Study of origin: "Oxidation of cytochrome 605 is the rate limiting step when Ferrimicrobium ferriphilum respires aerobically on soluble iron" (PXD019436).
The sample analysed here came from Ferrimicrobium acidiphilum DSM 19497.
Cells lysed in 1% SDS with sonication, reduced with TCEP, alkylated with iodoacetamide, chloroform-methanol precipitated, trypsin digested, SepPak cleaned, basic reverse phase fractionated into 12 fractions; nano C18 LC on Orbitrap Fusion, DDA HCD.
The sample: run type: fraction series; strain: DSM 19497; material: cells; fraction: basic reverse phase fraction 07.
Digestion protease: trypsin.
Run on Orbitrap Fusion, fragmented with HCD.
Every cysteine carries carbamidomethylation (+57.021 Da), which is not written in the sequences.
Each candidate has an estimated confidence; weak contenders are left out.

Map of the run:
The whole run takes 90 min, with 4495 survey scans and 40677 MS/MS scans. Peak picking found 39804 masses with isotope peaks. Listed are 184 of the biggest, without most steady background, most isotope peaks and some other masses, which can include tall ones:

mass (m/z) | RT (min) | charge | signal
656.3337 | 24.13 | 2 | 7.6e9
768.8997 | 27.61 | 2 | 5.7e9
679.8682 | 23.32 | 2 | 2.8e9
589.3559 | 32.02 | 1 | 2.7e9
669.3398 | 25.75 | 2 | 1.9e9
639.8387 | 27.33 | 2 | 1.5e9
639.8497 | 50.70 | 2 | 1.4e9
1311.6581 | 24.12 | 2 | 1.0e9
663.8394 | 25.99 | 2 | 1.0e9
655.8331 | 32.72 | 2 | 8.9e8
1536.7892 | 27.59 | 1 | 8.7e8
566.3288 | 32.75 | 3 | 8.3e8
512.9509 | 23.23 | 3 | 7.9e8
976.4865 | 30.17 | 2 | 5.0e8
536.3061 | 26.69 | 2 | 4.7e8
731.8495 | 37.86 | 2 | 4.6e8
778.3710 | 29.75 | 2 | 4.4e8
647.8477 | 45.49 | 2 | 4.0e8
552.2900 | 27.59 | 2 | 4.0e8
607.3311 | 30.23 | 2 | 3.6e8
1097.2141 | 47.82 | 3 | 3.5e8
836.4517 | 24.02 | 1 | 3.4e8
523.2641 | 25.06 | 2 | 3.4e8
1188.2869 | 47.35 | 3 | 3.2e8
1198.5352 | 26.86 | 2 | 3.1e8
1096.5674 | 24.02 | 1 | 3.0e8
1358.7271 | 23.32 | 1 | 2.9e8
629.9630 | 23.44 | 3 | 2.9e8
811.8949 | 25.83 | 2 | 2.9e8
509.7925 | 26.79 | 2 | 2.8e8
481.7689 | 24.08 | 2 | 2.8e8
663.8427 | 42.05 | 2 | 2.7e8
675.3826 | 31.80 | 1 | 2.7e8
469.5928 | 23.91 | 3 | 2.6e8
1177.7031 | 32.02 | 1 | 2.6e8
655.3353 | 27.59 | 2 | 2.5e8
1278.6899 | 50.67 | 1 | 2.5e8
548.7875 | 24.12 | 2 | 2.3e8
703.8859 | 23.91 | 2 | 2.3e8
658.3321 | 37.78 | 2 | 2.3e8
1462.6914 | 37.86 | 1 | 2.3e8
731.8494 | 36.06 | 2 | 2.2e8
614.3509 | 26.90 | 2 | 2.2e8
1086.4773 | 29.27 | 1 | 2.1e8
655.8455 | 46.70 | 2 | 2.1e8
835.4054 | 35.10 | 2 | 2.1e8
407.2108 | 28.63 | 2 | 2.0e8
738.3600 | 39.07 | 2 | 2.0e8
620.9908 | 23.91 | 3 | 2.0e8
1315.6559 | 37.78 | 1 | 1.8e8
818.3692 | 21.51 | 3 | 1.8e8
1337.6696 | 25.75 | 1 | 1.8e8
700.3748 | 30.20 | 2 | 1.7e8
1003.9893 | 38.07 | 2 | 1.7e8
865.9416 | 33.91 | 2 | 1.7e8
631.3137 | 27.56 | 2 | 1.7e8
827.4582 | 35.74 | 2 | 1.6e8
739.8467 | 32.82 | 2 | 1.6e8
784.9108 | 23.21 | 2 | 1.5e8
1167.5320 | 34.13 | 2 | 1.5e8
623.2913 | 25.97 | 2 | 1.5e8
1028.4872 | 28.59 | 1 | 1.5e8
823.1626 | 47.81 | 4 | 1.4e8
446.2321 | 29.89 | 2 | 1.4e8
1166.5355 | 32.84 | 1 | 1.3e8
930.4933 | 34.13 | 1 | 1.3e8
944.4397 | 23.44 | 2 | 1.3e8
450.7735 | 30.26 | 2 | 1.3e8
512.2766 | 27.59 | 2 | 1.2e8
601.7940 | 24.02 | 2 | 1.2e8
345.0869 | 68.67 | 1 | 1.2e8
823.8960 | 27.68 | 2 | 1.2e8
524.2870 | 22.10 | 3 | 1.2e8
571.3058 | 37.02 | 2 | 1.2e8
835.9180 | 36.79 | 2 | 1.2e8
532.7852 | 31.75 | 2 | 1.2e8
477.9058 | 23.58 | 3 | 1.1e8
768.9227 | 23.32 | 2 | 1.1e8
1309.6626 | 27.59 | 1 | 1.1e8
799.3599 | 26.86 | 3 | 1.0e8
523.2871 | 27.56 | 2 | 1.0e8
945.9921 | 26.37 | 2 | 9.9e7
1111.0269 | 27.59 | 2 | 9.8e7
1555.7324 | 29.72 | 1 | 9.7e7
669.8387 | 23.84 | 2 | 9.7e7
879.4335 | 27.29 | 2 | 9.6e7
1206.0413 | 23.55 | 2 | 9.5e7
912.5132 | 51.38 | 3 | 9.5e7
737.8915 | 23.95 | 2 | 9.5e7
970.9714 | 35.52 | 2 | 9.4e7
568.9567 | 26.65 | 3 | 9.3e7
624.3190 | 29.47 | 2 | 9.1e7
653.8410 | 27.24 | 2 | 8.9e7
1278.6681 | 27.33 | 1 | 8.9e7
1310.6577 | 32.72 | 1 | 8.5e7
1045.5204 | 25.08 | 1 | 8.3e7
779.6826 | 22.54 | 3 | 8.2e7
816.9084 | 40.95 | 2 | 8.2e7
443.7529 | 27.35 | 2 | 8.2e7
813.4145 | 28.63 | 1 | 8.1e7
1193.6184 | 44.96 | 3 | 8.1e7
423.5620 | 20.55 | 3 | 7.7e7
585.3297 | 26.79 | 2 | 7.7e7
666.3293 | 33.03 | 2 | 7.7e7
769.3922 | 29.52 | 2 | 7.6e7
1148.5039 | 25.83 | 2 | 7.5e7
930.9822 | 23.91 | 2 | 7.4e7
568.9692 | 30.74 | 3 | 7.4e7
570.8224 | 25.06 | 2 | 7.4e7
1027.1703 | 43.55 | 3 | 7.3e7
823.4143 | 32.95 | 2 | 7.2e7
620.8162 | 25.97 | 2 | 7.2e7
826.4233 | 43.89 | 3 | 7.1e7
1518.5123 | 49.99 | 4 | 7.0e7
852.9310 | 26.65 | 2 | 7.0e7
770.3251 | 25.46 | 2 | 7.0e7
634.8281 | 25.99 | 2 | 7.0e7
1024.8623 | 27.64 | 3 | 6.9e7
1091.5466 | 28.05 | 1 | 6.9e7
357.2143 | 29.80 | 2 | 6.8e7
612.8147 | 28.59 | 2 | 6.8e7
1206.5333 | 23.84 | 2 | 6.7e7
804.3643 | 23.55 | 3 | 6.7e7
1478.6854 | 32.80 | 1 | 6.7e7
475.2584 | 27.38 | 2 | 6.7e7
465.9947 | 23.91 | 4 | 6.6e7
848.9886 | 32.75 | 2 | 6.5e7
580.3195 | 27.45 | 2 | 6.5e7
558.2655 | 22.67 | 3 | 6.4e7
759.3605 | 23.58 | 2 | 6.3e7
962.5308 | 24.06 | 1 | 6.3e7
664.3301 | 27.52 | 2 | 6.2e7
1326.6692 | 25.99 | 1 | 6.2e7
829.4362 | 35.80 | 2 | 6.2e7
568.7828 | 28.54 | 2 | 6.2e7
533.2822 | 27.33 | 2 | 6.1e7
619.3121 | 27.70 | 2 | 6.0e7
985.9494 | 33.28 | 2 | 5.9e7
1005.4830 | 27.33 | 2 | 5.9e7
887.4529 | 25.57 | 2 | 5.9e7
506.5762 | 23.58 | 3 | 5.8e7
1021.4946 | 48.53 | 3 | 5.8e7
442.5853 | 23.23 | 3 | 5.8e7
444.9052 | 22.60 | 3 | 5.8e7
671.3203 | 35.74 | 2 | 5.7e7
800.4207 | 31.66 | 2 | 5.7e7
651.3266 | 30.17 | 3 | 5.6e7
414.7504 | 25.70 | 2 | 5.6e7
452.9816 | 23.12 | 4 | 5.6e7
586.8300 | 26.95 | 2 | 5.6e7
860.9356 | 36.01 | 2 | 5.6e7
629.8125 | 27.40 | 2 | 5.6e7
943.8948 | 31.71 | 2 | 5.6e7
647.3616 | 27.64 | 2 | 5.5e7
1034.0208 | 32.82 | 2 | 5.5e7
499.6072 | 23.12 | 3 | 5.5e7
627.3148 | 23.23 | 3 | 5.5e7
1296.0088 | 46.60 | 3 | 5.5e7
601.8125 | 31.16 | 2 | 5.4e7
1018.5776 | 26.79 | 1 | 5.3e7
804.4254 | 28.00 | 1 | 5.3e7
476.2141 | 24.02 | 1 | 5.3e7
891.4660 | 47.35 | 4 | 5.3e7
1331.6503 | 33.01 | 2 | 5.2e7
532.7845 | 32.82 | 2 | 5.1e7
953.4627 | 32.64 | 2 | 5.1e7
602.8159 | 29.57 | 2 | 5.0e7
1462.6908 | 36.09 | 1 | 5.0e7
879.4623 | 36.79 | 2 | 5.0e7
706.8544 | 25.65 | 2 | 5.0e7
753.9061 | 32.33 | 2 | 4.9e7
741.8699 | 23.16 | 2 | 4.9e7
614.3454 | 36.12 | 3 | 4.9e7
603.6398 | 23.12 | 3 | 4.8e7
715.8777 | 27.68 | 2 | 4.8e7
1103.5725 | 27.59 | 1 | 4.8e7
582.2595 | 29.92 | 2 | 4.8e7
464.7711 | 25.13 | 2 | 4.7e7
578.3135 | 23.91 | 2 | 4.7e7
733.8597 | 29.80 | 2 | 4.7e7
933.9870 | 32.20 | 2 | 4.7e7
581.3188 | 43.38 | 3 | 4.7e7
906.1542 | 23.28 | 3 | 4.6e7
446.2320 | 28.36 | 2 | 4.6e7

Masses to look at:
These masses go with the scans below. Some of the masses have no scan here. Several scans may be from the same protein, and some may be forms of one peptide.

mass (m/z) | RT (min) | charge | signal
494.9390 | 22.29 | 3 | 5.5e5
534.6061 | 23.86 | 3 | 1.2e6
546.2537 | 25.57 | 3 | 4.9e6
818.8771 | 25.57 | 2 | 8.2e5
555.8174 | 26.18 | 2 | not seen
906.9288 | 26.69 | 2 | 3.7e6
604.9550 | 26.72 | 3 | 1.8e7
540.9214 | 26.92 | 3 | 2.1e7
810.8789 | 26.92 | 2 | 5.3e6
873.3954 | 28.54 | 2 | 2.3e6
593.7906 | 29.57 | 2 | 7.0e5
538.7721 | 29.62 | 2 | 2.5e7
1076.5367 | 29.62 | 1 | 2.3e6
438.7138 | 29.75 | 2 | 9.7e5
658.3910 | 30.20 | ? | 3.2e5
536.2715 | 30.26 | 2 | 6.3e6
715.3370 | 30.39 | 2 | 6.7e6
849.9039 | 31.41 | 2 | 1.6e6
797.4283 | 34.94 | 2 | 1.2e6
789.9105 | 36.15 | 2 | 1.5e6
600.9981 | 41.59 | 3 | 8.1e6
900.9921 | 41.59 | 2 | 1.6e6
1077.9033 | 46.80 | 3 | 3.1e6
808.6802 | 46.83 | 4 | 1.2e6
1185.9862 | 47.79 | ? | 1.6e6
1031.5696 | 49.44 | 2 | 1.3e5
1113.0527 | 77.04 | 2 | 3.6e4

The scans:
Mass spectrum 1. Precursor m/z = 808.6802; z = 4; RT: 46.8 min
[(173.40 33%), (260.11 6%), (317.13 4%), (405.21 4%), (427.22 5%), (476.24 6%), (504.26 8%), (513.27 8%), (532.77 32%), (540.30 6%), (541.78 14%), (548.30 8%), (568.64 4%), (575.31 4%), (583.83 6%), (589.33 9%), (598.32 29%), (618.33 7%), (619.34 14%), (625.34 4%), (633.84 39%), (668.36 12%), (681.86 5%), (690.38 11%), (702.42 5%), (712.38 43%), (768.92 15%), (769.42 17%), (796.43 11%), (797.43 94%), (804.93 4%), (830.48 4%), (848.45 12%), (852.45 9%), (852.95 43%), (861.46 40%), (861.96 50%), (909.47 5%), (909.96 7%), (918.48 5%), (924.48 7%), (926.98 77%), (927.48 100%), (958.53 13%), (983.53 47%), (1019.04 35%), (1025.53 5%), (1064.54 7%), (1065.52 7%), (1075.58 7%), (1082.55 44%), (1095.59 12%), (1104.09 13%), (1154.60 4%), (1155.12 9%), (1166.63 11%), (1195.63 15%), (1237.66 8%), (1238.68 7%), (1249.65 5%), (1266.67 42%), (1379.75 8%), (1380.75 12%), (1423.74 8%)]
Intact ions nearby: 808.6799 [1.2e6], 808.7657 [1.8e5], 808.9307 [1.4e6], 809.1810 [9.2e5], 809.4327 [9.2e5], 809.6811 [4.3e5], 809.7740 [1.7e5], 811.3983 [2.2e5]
Fragment assignments:
| m/z | ion |
|---|---|
| 405.21 | y3 |
| 476.24 | y4 |
| 589.33 | y5 |
| 702.42 | y6 |
| 830.48 | y7 |
| 958.53 | y8 |
| 1095.59 | y9 |
| 548.30 | y9^2 |
| 1166.63 | y10 |
| 583.83 | y10^2 |
| 1237.66 | y11 |
| 619.34 | y11^2 |
| 1423.74 | y12 |
| 712.38 | y12^2 |
| 768.92 | y13^2 |
| 797.43 | y14^2 |
| 861.46 | y15^2 |
| 926.98 | y16^2 |
| 618.33 | y16^3 |
| 983.53 | y17^2 |
| 1019.04 | y18^2 |
| 1075.58 | y19^2 |
| 1104.09 | y20^2 |
| 1154.60 | y21^2 |
| 427.22 | b4 |
| 540.30 | b5 |
| 668.36 | b6 |
| 796.43 | b7 |
| 924.48 | b8 |
| 1025.53 | b9 |
| 1082.55 | b10 |
| 1195.63 | b11 |
| 1266.67 | b12 |
| 1379.75 | b13 |
| 575.31 | y10-NH3^2 |
| 852.45 | y15-H2O^2 |
| 852.95 | y15-NH3^2 |
| 918.48 | y16-NH3^2 |
| 1064.54 | b10-H2O |
| 1065.52 | b10-NH3 |
| 1249.65 | b12-NH3 |
| 1238.68 | a12 |
| 260.11 | int(MQ) |
| 317.13 | int(MQG) |
| 769.42 | y13^2 iso1 |
| 861.96 | y15^2 iso1 |
| 927.48 | y16^2 iso1 |
| 1380.75 | b13 iso1 |
Candidates:
1) LPSELQQQTGLAIMQGIWAAHQQILATER	low, 50%
2) PLSELQQQTGLAIMQGIWAAHQQILATER	low, 45%
These differ by one swap of neighbours.
Protein: Transaldolase (tal, A0A0D8FYC5), if the peptide is right

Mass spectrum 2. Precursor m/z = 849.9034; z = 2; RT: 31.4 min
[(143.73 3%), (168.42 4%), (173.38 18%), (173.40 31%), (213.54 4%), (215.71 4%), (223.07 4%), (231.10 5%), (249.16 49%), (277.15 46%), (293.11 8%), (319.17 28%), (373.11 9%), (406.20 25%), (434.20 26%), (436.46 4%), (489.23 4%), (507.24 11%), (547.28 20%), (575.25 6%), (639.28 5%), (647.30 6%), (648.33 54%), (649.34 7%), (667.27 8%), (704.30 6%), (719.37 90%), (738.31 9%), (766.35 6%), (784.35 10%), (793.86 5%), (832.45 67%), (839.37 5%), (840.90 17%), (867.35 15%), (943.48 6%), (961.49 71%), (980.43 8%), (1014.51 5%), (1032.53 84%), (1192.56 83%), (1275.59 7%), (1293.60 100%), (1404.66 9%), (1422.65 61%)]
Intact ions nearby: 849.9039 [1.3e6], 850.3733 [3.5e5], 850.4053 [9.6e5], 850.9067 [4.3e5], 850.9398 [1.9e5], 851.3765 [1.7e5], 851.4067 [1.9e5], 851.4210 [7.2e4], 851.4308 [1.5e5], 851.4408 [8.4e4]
Fragment assignments:
| m/z | ion |
|---|---|
| 319.17 | y3 |
| 434.20 | y4 |
| 547.28 | y5 |
| 648.33 | y6 |
| 719.37 | y7 |
| 832.45 | y8 |
| 961.49 | y9 |
| 1032.53 | y10 |
| 1192.56 | y11 |
| 1293.60 | y12 |
| 647.30 | y12^2 |
| 1422.65 | y13 |
| 277.15 | b2 |
| 406.20 | b3 |
| 507.24 | b4 |
| 667.27 | b5 |
| 738.31 | b6 |
| 867.35 | b7 |
| 980.43 | b8 |
| 943.48 | y9-H2O |
| 1014.51 | y10-H2O |
| 1275.59 | y12-H2O |
| 784.35 | y14-H2O^2 |
| 489.23 | b4-H2O |
| 249.16 | a2 |
| 639.28 | a5 |
| 840.90 | parent-H2O^2 |
| 231.10 | int(ET) |
| 293.11 | int(YE) |
Candidates:
1) LYETCAELATIDGSR	very high, 99%
Protein: Ribosomal RNA small subunit methyltransferase I (rsmI, A0A0D8FXF7)

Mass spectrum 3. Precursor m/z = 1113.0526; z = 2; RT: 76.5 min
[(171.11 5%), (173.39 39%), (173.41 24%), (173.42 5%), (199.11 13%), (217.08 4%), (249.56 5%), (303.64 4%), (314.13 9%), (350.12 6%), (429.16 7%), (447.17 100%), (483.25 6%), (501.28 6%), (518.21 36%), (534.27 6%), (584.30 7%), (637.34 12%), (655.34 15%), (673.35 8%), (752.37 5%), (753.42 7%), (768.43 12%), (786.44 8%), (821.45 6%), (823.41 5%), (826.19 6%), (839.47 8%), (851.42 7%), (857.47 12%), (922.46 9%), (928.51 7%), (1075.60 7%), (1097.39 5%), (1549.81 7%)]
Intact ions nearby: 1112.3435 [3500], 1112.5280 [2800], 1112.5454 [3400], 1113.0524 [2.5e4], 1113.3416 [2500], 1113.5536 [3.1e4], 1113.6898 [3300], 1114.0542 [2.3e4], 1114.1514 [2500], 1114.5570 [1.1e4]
Fragment assignments: no assignments
Candidates: no reliable match

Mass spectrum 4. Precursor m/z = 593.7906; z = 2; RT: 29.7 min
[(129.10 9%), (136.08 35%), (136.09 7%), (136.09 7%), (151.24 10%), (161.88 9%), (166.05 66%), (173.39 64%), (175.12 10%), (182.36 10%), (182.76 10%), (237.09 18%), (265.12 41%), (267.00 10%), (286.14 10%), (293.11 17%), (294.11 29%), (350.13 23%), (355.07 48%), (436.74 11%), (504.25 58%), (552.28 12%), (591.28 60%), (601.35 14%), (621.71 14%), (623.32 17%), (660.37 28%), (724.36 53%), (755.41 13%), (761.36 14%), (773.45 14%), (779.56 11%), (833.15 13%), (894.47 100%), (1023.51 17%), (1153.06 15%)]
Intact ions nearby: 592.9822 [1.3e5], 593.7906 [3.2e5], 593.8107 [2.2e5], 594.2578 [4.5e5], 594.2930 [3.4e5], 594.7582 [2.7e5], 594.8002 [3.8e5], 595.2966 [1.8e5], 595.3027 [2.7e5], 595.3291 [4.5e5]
Fragment assignments:
| m/z | ion |
|---|---|
| 175.12 | y1 |
| 552.28 | y4 |
| 623.32 | y5 |
| 724.36 | y6 |
| 894.47 | y8 |
| 1023.51 | y9 |
| 293.11 | b2 |
| 350.13 | b3 |
| 265.12 | a2 |
| 136.08 | Y immonium |
Candidates:
1) YQ[Deamidated]GLTAYVDR	very high, 99%
Protein: Sensory transduction protein RegX3 (regX32, A0A0D8FTM8)

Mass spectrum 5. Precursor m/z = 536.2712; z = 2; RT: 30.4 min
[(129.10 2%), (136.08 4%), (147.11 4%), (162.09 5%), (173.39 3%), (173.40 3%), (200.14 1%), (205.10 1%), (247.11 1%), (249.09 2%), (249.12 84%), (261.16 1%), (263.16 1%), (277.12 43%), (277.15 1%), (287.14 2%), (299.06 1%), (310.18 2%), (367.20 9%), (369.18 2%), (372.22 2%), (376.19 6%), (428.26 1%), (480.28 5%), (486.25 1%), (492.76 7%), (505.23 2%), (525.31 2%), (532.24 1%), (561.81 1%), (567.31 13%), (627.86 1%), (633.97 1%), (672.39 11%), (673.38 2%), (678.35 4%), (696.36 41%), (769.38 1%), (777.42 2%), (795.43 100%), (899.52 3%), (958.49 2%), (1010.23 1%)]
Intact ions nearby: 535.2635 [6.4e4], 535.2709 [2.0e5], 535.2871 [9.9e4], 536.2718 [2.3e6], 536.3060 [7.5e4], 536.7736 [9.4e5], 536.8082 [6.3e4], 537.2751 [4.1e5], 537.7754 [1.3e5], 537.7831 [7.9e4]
Fragment assignments: no assignments
Candidates: none found

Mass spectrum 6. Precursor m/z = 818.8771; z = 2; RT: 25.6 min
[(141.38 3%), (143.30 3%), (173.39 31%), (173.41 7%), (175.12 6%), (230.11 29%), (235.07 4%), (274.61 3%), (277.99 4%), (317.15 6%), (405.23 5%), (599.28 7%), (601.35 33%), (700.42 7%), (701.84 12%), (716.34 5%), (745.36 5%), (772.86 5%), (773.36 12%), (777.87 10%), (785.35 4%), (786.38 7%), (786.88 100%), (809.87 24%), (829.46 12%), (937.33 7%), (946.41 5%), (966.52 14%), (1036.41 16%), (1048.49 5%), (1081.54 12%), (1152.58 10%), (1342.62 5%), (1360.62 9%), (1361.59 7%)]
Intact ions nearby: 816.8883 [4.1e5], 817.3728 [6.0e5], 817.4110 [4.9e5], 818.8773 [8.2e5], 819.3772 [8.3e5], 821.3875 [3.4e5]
Fragment assignments:
| m/z | ion |
|---|---|
| 175.12 | y1 |
| 405.23 | y3 |
| 601.35 | y5 |
| 700.42 | y6 |
| 829.46 | y7 |
| 966.52 | y8 |
| 1081.54 | y9 |
| 1152.58 | y10 |
| 701.84 | y12^2 |
| 745.36 | y13^2 |
| 235.07 | b2 |
| 937.33 | b8 |
| 1036.41 | b9 |
| 786.88 | parent-CH4SO^2 |
| 809.87 | parent-H2O^2 |
Candidates:
1) M[Oxidation]SSYADHEVPVMVR	very high, 99%
Protein: L-lysine--8-amino-7-oxononanoate transaminase (bioK1, A0A0D8FYE0)

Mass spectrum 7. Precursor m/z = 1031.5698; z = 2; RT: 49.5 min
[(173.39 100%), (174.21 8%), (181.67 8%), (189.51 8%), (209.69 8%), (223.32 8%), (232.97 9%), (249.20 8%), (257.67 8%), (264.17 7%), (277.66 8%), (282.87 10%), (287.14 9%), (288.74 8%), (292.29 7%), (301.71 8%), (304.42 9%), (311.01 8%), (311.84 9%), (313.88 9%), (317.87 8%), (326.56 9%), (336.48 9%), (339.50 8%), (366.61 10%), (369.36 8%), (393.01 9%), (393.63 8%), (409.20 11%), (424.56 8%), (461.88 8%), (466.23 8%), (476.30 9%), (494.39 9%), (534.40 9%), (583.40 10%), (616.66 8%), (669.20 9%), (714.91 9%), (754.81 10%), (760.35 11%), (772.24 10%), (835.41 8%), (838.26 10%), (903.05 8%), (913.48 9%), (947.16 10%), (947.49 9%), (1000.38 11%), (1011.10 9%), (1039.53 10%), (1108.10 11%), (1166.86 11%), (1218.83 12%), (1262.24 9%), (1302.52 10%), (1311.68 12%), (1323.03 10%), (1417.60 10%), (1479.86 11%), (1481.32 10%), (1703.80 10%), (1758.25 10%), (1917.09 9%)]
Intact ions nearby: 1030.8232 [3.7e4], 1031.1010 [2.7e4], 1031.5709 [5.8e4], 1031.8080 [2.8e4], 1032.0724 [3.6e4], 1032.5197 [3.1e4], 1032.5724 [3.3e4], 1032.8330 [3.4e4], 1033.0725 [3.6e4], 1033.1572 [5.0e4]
Fragment assignments: no assignments
Candidates: unidentified

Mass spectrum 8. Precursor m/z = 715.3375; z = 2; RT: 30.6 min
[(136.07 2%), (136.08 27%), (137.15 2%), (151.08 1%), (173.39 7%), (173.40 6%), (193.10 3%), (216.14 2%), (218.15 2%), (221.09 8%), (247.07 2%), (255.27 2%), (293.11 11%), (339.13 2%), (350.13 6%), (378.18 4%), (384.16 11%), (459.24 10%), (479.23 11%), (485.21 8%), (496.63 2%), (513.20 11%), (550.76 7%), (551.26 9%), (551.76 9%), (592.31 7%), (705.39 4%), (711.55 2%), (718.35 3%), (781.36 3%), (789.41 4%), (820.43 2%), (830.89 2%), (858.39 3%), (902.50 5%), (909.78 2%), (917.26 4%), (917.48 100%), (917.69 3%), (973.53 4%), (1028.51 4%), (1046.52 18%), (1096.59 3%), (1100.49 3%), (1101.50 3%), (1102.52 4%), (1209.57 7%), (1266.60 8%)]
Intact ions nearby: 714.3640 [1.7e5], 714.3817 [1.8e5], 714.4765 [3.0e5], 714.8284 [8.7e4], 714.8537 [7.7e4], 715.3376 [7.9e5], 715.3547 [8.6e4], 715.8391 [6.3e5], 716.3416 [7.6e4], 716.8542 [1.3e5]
Fragment assignments:
| m/z | ion |
|---|---|
| 218.15 | y2 |
| 378.18 | y3 |
| 479.23 | y4 |
| 592.31 | y5 |
| 705.39 | y6 |
| 820.43 | y7 |
| 917.48 | y8 |
| 459.24 | y8^2 |
| 1046.52 | y9 |
| 1266.60 | y11 |
| 221.09 | b2 |
| 384.16 | b3 |
| 513.20 | b4 |
| 1028.51 | y9-H2O |
| 193.10 | a2 |
| 485.21 | a4 |
| 293.11 | int(YQ[Deamidated]) |
| 350.13 | int(GYQ[Deamidated]) |
| 136.08 | Y immonium |
Candidates:
1) YGYQ[Deamidated]PDIITCAK	very high, 99%
Protein: L-lysine--8-amino-7-oxononanoate transaminase (bioK1, A0A0D8FYE0)

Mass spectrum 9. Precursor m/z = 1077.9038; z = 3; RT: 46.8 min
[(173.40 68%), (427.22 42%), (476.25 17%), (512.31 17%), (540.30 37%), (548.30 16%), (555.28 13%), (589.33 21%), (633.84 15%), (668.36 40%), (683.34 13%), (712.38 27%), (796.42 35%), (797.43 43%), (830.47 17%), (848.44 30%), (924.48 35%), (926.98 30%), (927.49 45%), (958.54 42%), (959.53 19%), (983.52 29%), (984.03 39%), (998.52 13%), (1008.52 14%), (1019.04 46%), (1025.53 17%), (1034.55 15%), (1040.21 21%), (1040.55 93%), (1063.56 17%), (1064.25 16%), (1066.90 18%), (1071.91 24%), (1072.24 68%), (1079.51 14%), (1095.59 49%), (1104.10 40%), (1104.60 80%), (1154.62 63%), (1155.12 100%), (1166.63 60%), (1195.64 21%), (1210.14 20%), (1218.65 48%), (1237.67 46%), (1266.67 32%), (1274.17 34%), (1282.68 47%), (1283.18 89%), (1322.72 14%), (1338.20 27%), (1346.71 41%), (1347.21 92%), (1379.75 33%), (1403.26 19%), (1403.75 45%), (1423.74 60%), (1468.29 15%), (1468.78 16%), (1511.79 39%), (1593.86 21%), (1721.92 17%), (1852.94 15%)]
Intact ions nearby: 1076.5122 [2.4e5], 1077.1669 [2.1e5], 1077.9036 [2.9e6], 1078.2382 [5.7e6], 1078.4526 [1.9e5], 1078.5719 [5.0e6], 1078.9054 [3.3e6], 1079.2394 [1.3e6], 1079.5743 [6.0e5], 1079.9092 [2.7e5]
Fragment assignments:
| m/z | ion |
|---|---|
| 476.25 | y4 |
| 589.33 | y5 |
| 830.47 | y7 |
| 958.54 | y8 |
| 1095.59 | y9 |
| 548.30 | y9^2 |
| 1166.63 | y10 |
| 1237.67 | y11 |
| 1423.74 | y12 |
| 712.38 | y12^2 |
| 1593.86 | y14 |
| 797.43 | y14^2 |
| 1721.92 | y15 |
| 1852.94 | y16 |
| 926.98 | y16^2 |
| 983.52 | y17^2 |
| 1019.04 | y18^2 |
| 1104.10 | y20^2 |
| 1154.62 | y21^2 |
| 1218.65 | y22^2 |
| 1282.68 | y23^2 |
| 1346.71 | y24^2 |
| 1403.26 | y25^2 |
| 1040.21 | y28^3 |
| 427.22 | b4 |
| 540.30 | b5 |
| 668.36 | b6 |
| 796.42 | b7 |
| 924.48 | b8 |
| 1025.53 | b9 |
| 1195.64 | b11 |
| 1266.67 | b12 |
| 1379.75 | b13 |
| 1210.14 | y22-NH3^2 |
| 1274.17 | y23-NH3^2 |
| 1338.20 | y24-NH3^2 |
| 512.31 | a5 |
| 1072.24 | parent-NH3^3 |
| 555.28 | int(PSELQ) |
| 683.34 | int(PSELQQ) |
| 927.49 | y16^2 iso1 |
| 984.03 | y17^2 iso1 |
| 1104.60 | y20^2 iso1 |
| 1155.12 | y21^2 iso1 |
| 1283.18 | y23^2 iso1 |
| 1347.21 | y24^2 iso1 |
| 1403.75 | y25^2 iso1 |
Candidates:
1) LPSELQQQTGLAIMQGIWAAHQQILATER	high, 90%
2) PLSELQQQTGLAIMQGIWAAHQQILATER	very low, 10%
These differ by one swap of neighbours.
Protein: Transaldolase (tal, A0A0D8FYC5)

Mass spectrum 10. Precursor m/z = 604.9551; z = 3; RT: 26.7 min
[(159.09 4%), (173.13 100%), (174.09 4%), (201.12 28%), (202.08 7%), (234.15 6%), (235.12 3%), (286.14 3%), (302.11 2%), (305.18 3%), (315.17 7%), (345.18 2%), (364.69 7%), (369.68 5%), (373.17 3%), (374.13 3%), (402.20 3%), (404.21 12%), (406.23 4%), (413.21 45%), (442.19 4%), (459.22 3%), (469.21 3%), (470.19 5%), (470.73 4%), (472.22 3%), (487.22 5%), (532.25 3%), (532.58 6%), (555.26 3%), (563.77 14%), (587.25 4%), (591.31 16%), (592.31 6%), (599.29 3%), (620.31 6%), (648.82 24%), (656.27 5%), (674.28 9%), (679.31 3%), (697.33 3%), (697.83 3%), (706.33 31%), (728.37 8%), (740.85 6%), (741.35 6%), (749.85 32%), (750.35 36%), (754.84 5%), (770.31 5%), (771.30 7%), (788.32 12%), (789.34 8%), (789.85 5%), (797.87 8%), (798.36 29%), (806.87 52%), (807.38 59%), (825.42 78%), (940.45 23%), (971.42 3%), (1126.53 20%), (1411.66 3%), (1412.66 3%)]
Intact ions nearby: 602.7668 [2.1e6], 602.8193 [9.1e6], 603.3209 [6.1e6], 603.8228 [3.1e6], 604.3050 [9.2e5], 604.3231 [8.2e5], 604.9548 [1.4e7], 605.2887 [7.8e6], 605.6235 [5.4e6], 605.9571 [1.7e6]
Fragment assignments:
| m/z | ion |
|---|---|
| 234.15 | y2 |
| 305.18 | y3 |
| 406.23 | y4 |
| 591.31 | y6 |
| 728.37 | y7 |
| 364.69 | y7^2 |
| 825.42 | y8 |
| 413.21 | y8^2 |
| 940.45 | y9 |
| 470.73 | y9^2 |
| 1126.53 | y10 |
| 563.77 | y10^2 |
| 620.31 | y11^2 |
| 648.82 | y12^2 |
| 1411.66 | y13 |
| 706.33 | y13^2 |
| 749.85 | y14^2 |
| 806.87 | y15^2 |
| 201.12 | b2 |
| 315.17 | b3 |
| 402.20 | b4 |
| 754.84 | b14^2 |
| 404.21 | y8-H2O^2 |
| 697.33 | y13-H2O^2 |
| 740.85 | y14-H2O^2 |
| 797.87 | y15-H2O^2 |
| 798.36 | y15-NH3^2 |
| 971.42 | b9-NH3 |
| 173.13 | a2 |
| 174.09 | int(NS-CO) |
| 202.08 | int(NS) |
| 235.12 | int(PH) |
| 286.14 | int(N[Deamidated]GL) |
| 302.11 | int(WD) |
| 373.17 | int(SN[Deamidated]GL) |
| 374.13 | int(NSN[Deamidated]G) |
| 472.22 | int(N[Deamidated]GLW) |
| 159.09 | W immonium |
| 697.83 | y13-H2O^2 iso1 |
| 741.35 | y14-H2O^2 iso1 |
| 750.35 | y14^2 iso1 |
| 807.38 | y15^2 iso1 |
| 1412.66 | y13 iso1 |
Candidates:
1) SLNSN[Deamidated]GLWDPHGQTASK	very high, 99%
Protein: Cytochrome aa3 subunit 3 (FEAC_24980, A0A0D8FRA8)

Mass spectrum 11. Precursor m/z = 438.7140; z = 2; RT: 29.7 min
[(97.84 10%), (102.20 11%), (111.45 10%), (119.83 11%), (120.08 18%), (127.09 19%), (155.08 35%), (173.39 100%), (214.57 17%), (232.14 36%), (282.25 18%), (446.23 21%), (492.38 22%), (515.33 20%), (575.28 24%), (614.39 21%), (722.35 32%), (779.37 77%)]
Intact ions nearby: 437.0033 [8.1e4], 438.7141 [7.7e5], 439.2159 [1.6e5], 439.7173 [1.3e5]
Fragment assignments:
| m/z | ion |
|---|---|
| 232.14 | y2 |
| 446.23 | y4 |
| 575.28 | y5 |
| 722.35 | y6 |
| 779.37 | y7 |
| 155.08 | b2 |
| 127.09 | a2 |
| 120.08 | F immonium |
Candidates:
1) PGFEVDGR	very high, 99%
Protein: Dihydrolipoyl dehydrogenase (lpdG, A0A0D8FY79)

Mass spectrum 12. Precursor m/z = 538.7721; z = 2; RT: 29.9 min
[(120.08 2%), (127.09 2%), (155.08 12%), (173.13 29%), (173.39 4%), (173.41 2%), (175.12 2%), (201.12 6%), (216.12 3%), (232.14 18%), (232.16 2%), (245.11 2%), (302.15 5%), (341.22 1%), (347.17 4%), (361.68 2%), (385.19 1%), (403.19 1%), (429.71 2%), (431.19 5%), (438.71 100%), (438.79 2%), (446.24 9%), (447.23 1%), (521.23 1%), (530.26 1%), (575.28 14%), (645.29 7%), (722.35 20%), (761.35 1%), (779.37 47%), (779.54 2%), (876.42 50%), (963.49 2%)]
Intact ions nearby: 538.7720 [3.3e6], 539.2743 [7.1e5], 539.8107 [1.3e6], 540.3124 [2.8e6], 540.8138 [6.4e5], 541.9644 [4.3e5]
Relative to scan 11, the neutral mass is about 200.12 Da heavier. Recurring here: that scan's y2, y4, y5, y6 and y7.
Fragment assignments:
| m/z | ion |
|---|---|
| 175.12 | y1 |
| 232.14 | y2 |
| 347.17 | y3 |
| 446.24 | y4 |
| 575.28 | y5 |
| 722.35 | y6 |
| 361.68 | y6^2 |
| 779.37 | y7 |
| 876.42 | y8 |
| 438.71 | y8^2 |
| 201.12 | b2 |
| 761.35 | y7-H2O |
| 429.71 | y8-H2O^2 |
| 173.13 | a2 |
| 530.26 | parent-NH3^2 |
| 127.09 | int(PG-CO) |
| 155.08 | int(PG) |
| 302.15 | int(PGF) |
| 431.19 | int(PGFE) |
| 645.29 | int(PGFEVD) |
| 120.08 | F immonium |
Candidates:
1) SIPGFEVDGR	very high, 99%
Protein: Dihydrolipoyl dehydrogenase (lpdG, A0A0D8FY79)

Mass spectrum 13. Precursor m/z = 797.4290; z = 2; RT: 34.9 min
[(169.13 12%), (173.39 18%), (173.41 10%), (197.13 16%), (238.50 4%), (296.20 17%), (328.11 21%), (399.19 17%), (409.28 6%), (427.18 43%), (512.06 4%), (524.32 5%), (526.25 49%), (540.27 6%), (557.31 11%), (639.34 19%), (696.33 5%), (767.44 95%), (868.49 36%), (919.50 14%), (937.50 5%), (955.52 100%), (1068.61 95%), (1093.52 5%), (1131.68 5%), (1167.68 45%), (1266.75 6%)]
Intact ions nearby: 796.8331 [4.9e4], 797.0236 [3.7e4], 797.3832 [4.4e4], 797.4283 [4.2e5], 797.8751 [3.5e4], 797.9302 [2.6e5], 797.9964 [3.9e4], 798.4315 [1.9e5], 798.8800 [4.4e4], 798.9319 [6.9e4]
Fragment assignments:
| m/z | ion |
|---|---|
| 557.31 | y5 |
| 767.44 | y7 |
| 868.49 | y8 |
| 955.52 | y9 |
| 1068.61 | y10 |
| 1167.68 | y11 |
| 1266.75 | y12 |
| 328.11 | b3 |
| 427.18 | b4 |
| 526.25 | b5 |
| 639.34 | b6 |
| 399.19 | a4 |
| 169.13 | int(PV-CO) |
| 197.13 | int(PV) |
| 296.20 | int(PVV) |
| 409.28 | int(PVVL) |
Candidates:
1) DDPVVLSTPLPEGVR	very high, 99%
Protein: UDP-N-acetylmuramoylalanine--D-glutamate ligase (murD, A0A0D8FU34)

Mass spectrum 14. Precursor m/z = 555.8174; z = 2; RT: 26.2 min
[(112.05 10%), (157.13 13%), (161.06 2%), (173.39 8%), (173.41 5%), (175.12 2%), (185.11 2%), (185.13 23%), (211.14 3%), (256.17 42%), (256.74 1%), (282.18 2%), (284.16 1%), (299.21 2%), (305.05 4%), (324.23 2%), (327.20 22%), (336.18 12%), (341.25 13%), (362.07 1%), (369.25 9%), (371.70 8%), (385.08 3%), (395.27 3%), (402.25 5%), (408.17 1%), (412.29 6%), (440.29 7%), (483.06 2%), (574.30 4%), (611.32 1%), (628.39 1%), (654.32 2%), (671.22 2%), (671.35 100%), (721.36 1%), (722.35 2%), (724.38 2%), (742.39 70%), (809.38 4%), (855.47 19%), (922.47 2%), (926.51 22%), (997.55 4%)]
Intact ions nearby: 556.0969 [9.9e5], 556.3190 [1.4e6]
Fragment assignments:
| m/z | ion |
|---|---|
| 175.12 | y1 |
| 402.25 | y3 |
| 574.30 | y5 |
| 671.35 | y6 |
| 336.18 | y6^2 |
| 742.39 | y7 |
| 371.70 | y7^2 |
| 855.47 | y8 |
| 926.51 | y9 |
| 997.55 | y10 |
| 185.13 | b2 |
| 256.17 | b3 |
| 369.25 | b4 |
| 440.29 | b5 |
| 654.32 | y6-NH3 |
| 724.38 | y7-H2O |
| 157.13 | a2 |
| 341.25 | a4 |
| 412.29 | a5 |
| 282.18 | int(IAP) |
| 327.20 | int(AAIA) |
Candidates:
1) LAAIAPGDINR	very high, 99%
Protein: L-lysine--8-amino-7-oxononanoate transaminase (bioK1, A0A0D8FYE0)

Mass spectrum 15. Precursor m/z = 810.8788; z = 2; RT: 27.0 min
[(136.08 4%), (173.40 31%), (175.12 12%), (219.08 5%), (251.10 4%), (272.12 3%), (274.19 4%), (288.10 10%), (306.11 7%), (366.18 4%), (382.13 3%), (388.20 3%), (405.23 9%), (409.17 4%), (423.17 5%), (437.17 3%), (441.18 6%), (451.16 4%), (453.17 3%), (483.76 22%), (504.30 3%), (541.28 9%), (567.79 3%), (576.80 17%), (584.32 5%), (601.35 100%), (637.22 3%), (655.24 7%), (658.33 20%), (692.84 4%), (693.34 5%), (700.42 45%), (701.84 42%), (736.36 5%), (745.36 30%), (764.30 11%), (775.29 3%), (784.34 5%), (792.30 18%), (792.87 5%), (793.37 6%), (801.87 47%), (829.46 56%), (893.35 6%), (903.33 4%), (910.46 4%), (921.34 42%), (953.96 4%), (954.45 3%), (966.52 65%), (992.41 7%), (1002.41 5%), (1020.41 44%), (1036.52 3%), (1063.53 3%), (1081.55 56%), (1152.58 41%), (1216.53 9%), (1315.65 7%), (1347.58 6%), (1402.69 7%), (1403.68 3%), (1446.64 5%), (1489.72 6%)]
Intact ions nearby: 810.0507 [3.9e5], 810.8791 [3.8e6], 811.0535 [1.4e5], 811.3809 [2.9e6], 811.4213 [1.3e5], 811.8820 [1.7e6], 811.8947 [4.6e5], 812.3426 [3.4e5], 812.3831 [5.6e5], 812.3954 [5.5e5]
Relative to scan 6, the neutral mass is about 16.00 Da lighter. Recurring here: that scan's y5, y6, y7, y8, y9, y10, y12^2 and y13^2. Shifted by that mass: that scan's b2 to 219.08, b8 to 921.34, b9 to 1020.41.
Fragment assignments:
| m/z | ion |
|---|---|
| 175.12 | y1 |
| 274.19 | y2 |
| 405.23 | y3 |
| 504.30 | y4 |
| 601.35 | y5 |
| 700.42 | y6 |
| 829.46 | y7 |
| 966.52 | y8 |
| 483.76 | y8^2 |
| 1081.55 | y9 |
| 541.28 | y9^2 |
| 1152.58 | y10 |
| 576.80 | y10^2 |
| 1315.65 | y11 |
| 658.33 | y11^2 |
| 1402.69 | y12 |
| 701.84 | y12^2 |
| 1489.72 | y13 |
| 745.36 | y13^2 |
| 219.08 | b2 |
| 306.11 | b3 |
| 655.24 | b6 |
| 792.30 | b7 |
| 921.34 | b8 |
| 1020.41 | b9 |
| 1216.53 | b11 |
| 1347.58 | b12 |
| 1446.64 | b13 |
| 388.20 | y3-NH3 |
| 584.32 | y5-NH3 |
| 1063.53 | y9-H2O |
| 567.79 | y10-H2O^2 |
| 692.84 | y12-H2O^2 |
| 736.36 | y13-H2O^2 |
| 288.10 | b3-H2O |
| 451.16 | b4-H2O |
| 637.22 | b6-H2O |
| 903.33 | b8-H2O |
| 764.30 | a7 |
| 893.35 | a8 |
| 992.41 | a9 |
| 801.87 | parent-H2O^2 |
| 251.10 | int(SY) |
| 366.18 | int(HEV) |
| 382.13 | int(DHE) |
| 409.17 | int(SSYA) |
| 437.17 | int(SYAD) |
| 453.17 | int(ADHE) |
| 136.08 | Y immonium |
| 693.34 | y12-H2O^2 iso1 |
Candidates:
1) MSSYADHEVPVMVR	very high, 99%
Protein: L-lysine--8-amino-7-oxononanoate transaminase (bioK1, A0A0D8FYE0)

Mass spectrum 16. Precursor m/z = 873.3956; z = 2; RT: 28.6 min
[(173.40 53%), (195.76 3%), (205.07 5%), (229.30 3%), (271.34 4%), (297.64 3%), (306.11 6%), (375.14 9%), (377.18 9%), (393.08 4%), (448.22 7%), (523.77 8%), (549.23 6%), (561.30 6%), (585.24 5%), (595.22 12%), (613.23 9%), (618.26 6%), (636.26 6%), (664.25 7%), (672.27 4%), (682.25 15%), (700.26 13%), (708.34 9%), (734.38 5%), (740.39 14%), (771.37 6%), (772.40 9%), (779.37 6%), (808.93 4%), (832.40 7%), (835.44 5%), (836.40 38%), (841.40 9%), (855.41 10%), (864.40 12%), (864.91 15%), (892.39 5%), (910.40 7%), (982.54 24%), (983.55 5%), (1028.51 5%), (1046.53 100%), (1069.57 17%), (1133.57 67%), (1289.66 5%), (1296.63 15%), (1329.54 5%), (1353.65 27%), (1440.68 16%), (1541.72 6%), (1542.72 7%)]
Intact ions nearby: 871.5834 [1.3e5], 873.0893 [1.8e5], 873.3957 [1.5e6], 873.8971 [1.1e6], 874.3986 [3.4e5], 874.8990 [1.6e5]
Fragment assignments:
| m/z | ion |
|---|---|
| 377.18 | y3 |
| 448.22 | y4 |
| 561.30 | y5 |
| 708.34 | y6 |
| 779.37 | y7 |
| 836.40 | y8 |
| 1046.53 | y10 |
| 523.77 | y10^2 |
| 1133.57 | y11 |
| 1296.63 | y12 |
| 1353.65 | y13 |
| 1440.68 | y14 |
| 1541.72 | y15 |
| 771.37 | y15^2 |
| 205.07 | b2 |
| 306.11 | b3 |
| 613.23 | b6 |
| 700.26 | b7 |
| 910.40 | b9 |
| 982.54 | y10-CH4SO |
| 1069.57 | y11-CH4SO |
| 375.14 | b4-H2O |
| 549.23 | b6-CH4SO |
| 595.22 | b6-H2O |
| 636.26 | b7-CH4SO |
| 682.25 | b7-H2O |
| 892.39 | b9-H2O |
| 585.24 | a6 |
| 841.40 | parent-CH4SO^2 |
| 864.40 | parent-H2O^2 |
| 1542.72 | y15 iso1 |
Candidates:
1) GM[Oxidation]TSGYSPIGAM[Oxidation]LASDR	very high, 99%
Protein: L-lysine--8-amino-7-oxononanoate transaminase (bioK1, A0A0D8FYE0)

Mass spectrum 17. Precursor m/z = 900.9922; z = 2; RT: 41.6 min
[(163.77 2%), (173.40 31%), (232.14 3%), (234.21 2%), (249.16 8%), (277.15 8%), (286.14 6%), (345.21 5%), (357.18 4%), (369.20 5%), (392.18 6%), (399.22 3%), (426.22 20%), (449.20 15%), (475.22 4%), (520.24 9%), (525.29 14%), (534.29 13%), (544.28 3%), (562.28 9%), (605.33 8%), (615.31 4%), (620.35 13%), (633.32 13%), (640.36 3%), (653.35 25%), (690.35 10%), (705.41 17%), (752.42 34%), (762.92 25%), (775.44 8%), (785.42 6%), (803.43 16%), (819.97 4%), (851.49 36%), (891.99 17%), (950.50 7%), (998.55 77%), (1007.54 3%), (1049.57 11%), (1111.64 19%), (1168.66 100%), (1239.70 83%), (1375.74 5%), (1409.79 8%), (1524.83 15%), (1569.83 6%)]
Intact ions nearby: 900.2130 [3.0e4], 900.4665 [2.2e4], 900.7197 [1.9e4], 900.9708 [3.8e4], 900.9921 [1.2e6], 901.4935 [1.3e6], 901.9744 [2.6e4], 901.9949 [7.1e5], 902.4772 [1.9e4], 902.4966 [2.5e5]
Fragment assignments:
| m/z | ion |
|---|---|
| 232.14 | y2 |
| 369.20 | y3 |
| 426.22 | y4 |
| 525.29 | y5 |
| 653.35 | y6 |
| 752.42 | y7 |
| 851.49 | y8 |
| 998.55 | y9 |
| 1111.64 | y10 |
| 1168.66 | y11 |
| 1239.70 | y12 |
| 620.35 | y12^2 |
| 1409.79 | y14 |
| 705.41 | y14^2 |
| 1524.83 | y15 |
| 762.92 | y15^2 |
| 277.15 | b2 |
| 392.18 | b3 |
| 449.20 | b4 |
| 562.28 | b5 |
| 633.32 | b6 |
| 690.35 | b7 |
| 803.43 | b8 |
| 950.50 | b9 |
| 1049.57 | b10 |
| 1569.83 | b15 |
| 785.42 | b15^2 |
| 615.31 | b6-H2O |
| 249.16 | a2 |
| 534.29 | a5 |
| 605.33 | a6 |
| 775.44 | a8 |
| 891.99 | parent-H2O^2 |
| 286.14 | int(LDG) |
| 357.18 | int(DGLA) |
| 399.22 | int(LDGL) |
Candidates:
1) YLDGLAGLFVVQVGHGR	very high, 99%
Protein: L-lysine--8-amino-7-oxononanoate transaminase (bioK1, A0A0D8FYE0)

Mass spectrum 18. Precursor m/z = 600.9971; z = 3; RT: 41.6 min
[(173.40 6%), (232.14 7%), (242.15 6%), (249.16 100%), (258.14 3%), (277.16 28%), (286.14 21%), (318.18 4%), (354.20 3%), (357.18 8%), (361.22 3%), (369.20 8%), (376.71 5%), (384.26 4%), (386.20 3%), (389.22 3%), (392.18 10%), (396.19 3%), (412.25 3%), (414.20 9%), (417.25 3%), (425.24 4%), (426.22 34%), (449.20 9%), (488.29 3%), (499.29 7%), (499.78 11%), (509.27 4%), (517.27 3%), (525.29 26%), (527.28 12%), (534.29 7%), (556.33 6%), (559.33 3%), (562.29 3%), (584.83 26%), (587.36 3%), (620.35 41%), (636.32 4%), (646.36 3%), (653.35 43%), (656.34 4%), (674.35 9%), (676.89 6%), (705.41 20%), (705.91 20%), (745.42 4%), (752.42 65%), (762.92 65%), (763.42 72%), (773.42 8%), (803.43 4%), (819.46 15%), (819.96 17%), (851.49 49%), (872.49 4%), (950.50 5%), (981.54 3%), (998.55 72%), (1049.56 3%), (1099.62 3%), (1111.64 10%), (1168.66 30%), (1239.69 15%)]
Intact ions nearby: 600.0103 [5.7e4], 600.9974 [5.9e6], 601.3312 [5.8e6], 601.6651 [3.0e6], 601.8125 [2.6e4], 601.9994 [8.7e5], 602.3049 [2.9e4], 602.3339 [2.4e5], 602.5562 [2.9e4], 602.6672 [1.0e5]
The same neutral mass as scan 17, at another charge and at about the same time. Shared peaks include that scan's y8, y9, y10, y11, y12, y12^2, y14^2 and y15^2.
Fragment assignments:
| m/z | ion |
|---|---|
| 232.14 | y2 |
| 369.20 | y3 |
| 426.22 | y4 |
| 525.29 | y5 |
| 653.35 | y6 |
| 752.42 | y7 |
| 376.71 | y7^2 |
| 851.49 | y8 |
| 998.55 | y9 |
| 499.78 | y9^2 |
| 1111.64 | y10 |
| 556.33 | y10^2 |
| 1168.66 | y11 |
| 584.83 | y11^2 |
| 1239.69 | y12 |
| 620.35 | y12^2 |
| 676.89 | y13^2 |
| 705.41 | y14^2 |
| 762.92 | y15^2 |
| 819.46 | y16^2 |
| 277.16 | b2 |
| 392.18 | b3 |
| 449.20 | b4 |
| 562.29 | b5 |
| 803.43 | b8 |
| 950.50 | b9 |
| 1049.56 | b10 |
| 636.32 | y6-NH3 |
| 249.16 | a2 |
| 534.29 | a5 |
| 242.15 | int(GLA) |
| 286.14 | int(LDG) |
| 318.18 | int(GLF) |
| 357.18 | int(DGLA) |
| 389.22 | int(AGLF) |
| 417.25 | int(GLFV) |
| 705.91 | y14^2 iso1 |
| 763.42 | y15^2 iso1 |
| 819.96 | y16^2 iso1 |
Candidates:
1) YLDGLAGLFVVQVGHGR	very high, 99%
Protein: L-lysine--8-amino-7-oxononanoate transaminase (bioK1, A0A0D8FYE0)

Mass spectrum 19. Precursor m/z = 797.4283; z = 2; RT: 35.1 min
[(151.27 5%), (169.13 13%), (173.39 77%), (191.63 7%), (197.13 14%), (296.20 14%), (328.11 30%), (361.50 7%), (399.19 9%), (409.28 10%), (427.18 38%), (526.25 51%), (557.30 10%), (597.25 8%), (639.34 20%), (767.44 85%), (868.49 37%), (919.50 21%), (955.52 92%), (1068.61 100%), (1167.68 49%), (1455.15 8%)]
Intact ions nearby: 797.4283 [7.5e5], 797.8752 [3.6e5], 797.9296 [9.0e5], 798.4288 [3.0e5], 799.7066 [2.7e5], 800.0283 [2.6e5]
Same precursor as scan 13 and at about the same time. The peaks in common include scan 13's b5, b6, y5, y7, y8, y9, y10 and y11.
Fragment assignments:
| m/z | ion |
|---|---|
| 557.30 | y5 |
| 767.44 | y7 |
| 868.49 | y8 |
| 955.52 | y9 |
| 1068.61 | y10 |
| 1167.68 | y11 |
| 328.11 | b3 |
| 427.18 | b4 |
| 526.25 | b5 |
| 639.34 | b6 |
| 399.19 | a4 |
| 169.13 | int(PV-CO) |
| 197.13 | int(PV) |
| 296.20 | int(PVV) |
| 409.28 | int(PVVL) |
Candidates:
1) DDPVVLSTPLPEGVR	very high, 99%
Protein: UDP-N-acetylmuramoylalanine--D-glutamate ligase (murD, A0A0D8FU34)

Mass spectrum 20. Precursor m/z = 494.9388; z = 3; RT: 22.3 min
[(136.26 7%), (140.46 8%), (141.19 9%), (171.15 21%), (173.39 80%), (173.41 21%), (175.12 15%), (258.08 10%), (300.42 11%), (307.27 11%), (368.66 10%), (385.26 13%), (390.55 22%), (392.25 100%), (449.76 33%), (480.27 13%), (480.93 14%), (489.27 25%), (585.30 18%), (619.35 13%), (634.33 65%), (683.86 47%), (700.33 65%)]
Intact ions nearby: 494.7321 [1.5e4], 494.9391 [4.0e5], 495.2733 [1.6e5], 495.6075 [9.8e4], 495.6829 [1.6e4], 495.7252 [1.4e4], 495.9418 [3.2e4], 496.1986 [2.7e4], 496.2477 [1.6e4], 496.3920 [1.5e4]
Fragment assignments:
| m/z | ion |
|---|---|
| 175.12 | y1 |
| 392.25 | y6^2 |
| 449.76 | y7^2 |
| 390.55 | y9^3 |
| 585.30 | b5 |
| 700.33 | b6 |
| 634.33 | y10-NH3^2 |
| 683.86 | y11-NH3^2 |
| 171.15 | a2 |
| 489.27 | parent-NH3^3 |
Candidates:
1) VVDRDDLERPLR	high, 85%
Protein: Polyketide cyclase / dehydrase and lipid transport (FEAC_02840, A0A0D8FYV1)

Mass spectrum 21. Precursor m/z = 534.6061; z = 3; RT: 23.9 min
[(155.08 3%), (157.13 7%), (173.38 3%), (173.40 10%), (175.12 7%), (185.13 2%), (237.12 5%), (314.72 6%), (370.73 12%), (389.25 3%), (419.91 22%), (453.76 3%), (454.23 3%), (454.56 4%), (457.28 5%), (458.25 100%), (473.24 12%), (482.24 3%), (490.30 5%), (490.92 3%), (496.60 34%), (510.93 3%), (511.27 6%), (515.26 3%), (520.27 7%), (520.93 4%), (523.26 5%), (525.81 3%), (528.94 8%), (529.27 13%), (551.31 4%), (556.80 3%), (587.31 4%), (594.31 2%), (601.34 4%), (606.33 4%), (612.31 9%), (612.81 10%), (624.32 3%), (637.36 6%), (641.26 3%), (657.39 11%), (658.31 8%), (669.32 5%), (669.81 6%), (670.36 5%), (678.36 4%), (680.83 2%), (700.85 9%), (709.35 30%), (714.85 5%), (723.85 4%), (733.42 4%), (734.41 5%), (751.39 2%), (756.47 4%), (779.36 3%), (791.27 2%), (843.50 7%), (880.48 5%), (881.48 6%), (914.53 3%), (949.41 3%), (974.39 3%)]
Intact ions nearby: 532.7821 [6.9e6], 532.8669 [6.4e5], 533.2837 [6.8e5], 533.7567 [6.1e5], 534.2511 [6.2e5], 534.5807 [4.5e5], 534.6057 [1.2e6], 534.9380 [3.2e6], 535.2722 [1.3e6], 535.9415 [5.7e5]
Fragment assignments:
| m/z | ion |
|---|---|
| 175.12 | y1 |
| 314.72 | y5^2 |
| 453.76 | y7^2 |
| 612.31 | y10^2 |
| 680.83 | y11^2 |
| 454.23 | y11^3 |
| 709.35 | y12^2 |
| 473.24 | y12^3 |
| 510.93 | y13^3 |
| 185.13 | b2 |
| 974.39 | b9 |
| 157.13 | a2 |
| 528.94 | parent-NH3^3 |
| 454.56 | y11^3 iso1 |
| 612.81 | y10^2 iso1 |
Candidates:
1) AIGHSDDYDLALRR	very high, 99%
Protein: Transaldolase (tal, A0A0D8FYC5)

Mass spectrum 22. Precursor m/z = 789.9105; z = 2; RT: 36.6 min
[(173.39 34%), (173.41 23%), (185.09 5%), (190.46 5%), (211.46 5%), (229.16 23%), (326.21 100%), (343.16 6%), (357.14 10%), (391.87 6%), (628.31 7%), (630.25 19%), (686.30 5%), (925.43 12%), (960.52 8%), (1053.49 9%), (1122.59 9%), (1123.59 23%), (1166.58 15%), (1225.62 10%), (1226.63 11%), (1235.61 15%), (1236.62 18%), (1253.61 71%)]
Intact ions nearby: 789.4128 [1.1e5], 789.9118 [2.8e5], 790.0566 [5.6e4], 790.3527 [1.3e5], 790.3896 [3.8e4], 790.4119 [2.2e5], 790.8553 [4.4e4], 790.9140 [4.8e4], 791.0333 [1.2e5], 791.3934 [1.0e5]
Fragment assignments:
| m/z | ion |
|---|---|
| 229.16 | y2 |
| 326.21 | y3 |
| 630.25 | b6 |
| 925.43 | b9 |
| 1053.49 | b10 |
| 1166.58 | b11 |
| 1253.61 | b12 |
| 1235.61 | b12-H2O |
| 1225.62 | a12 |
| 185.09 | int(SP) |
| 1236.62 | b12-H2O iso1 |
Candidates:
1) ADDRGDPVVQLSPPL	high, 90%
Protein: L-lysine--8-amino-7-oxononanoate transaminase (bioK1, A0A0D8FYE0)

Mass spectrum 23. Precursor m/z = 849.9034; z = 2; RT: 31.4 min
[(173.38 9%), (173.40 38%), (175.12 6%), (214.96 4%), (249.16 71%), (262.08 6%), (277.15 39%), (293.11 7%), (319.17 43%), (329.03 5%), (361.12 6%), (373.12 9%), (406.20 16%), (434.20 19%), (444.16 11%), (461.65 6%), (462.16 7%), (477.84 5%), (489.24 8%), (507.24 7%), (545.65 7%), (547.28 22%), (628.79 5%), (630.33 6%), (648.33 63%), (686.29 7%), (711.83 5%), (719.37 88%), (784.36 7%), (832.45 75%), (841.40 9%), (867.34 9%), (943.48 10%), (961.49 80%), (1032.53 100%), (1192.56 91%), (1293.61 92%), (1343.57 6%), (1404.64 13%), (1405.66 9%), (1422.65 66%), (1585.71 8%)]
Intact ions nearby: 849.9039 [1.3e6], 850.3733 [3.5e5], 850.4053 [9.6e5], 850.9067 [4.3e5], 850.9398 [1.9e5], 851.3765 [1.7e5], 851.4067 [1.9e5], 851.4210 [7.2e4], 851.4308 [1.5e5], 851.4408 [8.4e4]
The same precursor as scan 2 and at about the same time. Shared peaks include scan 2's y6, y7, y8, y9, y10, y11, y12 and y13.
Fragment assignments:
| m/z | ion |
|---|---|
| 175.12 | y1 |
| 319.17 | y3 |
| 434.20 | y4 |
| 547.28 | y5 |
| 648.33 | y6 |
| 719.37 | y7 |
| 832.45 | y8 |
| 961.49 | y9 |
| 1032.53 | y10 |
| 1192.56 | y11 |
| 1293.61 | y12 |
| 1422.65 | y13 |
| 711.83 | y13^2 |
| 1585.71 | y14 |
| 277.15 | b2 |
| 406.20 | b3 |
| 507.24 | b4 |
| 630.33 | y6-H2O |
| 943.48 | y9-H2O |
| 1404.64 | y13-H2O |
| 489.24 | b4-H2O |
| 249.16 | a2 |
| 293.11 | int(YE) |
| 361.12 | int(CAE) |
| 462.16 | int(ETCA) |
Candidates:
1) LYETCAELATIDGSR	very high, 99%
Protein: Ribosomal RNA small subunit methyltransferase I (rsmI, A0A0D8FXF7)

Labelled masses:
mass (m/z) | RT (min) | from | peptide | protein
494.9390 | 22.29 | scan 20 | VVDRDDLERPLR | Polyketide cyclase / dehydrase and lipid transport (A0A0D8FYV1)
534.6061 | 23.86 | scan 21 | AIGHSDDYDLALRR | tal
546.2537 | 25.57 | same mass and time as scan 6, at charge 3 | M[Oxidation]SSYADHEVPVMVR | bioK1
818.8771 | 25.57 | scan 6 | M[Oxidation]SSYADHEVPVMVR | bioK1
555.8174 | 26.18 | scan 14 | LAAIAPGDINR | bioK1
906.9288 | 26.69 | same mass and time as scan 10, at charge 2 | SLNSN[Deamidated]GLWDPHGQTASK | Cytochrome aa3 subunit 3 (A0A0D8FRA8)
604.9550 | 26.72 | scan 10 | SLNSN[Deamidated]GLWDPHGQTASK | Cytochrome aa3 subunit 3 (A0A0D8FRA8)
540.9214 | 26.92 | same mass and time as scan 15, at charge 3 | MSSYADHEVPVMVR | bioK1
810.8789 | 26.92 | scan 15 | MSSYADHEVPVMVR | bioK1
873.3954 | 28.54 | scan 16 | GM[Oxidation]TSGYSPIGAM[Oxidation]LASDR | bioK1
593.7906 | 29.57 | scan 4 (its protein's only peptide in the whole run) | YQ[Deamidated]GLTAYVDR | regX32 (rests on one peptide)
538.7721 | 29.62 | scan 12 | SIPGFEVDGR | lpdG
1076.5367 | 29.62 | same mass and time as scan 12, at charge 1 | SIPGFEVDGR | lpdG
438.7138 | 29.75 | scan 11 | PGFEVDGR | lpdG
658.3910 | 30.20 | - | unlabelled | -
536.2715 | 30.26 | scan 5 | unlabelled | -
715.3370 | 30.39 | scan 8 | YGYQ[Deamidated]PDIITCAK | bioK1
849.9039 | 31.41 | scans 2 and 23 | LYETCAELATIDGSR | rsmI
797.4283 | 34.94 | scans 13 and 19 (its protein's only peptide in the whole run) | DDPVVLSTPLPEGVR | murD (rests on one peptide)
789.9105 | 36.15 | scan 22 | ADDRGDPVVQLSPPL | bioK1
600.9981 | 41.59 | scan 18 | YLDGLAGLFVVQVGHGR | bioK1
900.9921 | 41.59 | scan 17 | YLDGLAGLFVVQVGHGR | bioK1
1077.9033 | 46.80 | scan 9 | LPSELQQQTGLAIMQGIWAAHQQILATER | tal
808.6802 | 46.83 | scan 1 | LPSELQQQTGLAIMQGIWAAHQQILATER (uncertain) | tal, if the peptide is right
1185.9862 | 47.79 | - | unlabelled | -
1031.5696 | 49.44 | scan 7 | unlabelled | -
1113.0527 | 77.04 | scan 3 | unlabelled | -

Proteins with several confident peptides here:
- Scans 6, 8, 14, 15, 16, 17, 18 and 22: 6 peptides of L-lysine--8-amino-7-oxononanoate transaminase (bioK1, A0A0D8FYE0). These scans cover residues 21-34, 48-64, 98-108, 272-300 and 414-428 of its 453 residues.
- Scans 9 and 21: 2 peptides of Transaldolase (tal, A0A0D8FYC5). These scans cover residues 51-64 and 214-242 of its 357 residues. Scan 1 may belong here too.
- Scans 11 and 12: 2 peptides of Dihydrolipoyl dehydrogenase (lpdG, A0A0D8FY79). These scans cover residues 148-157 of its 462 residues.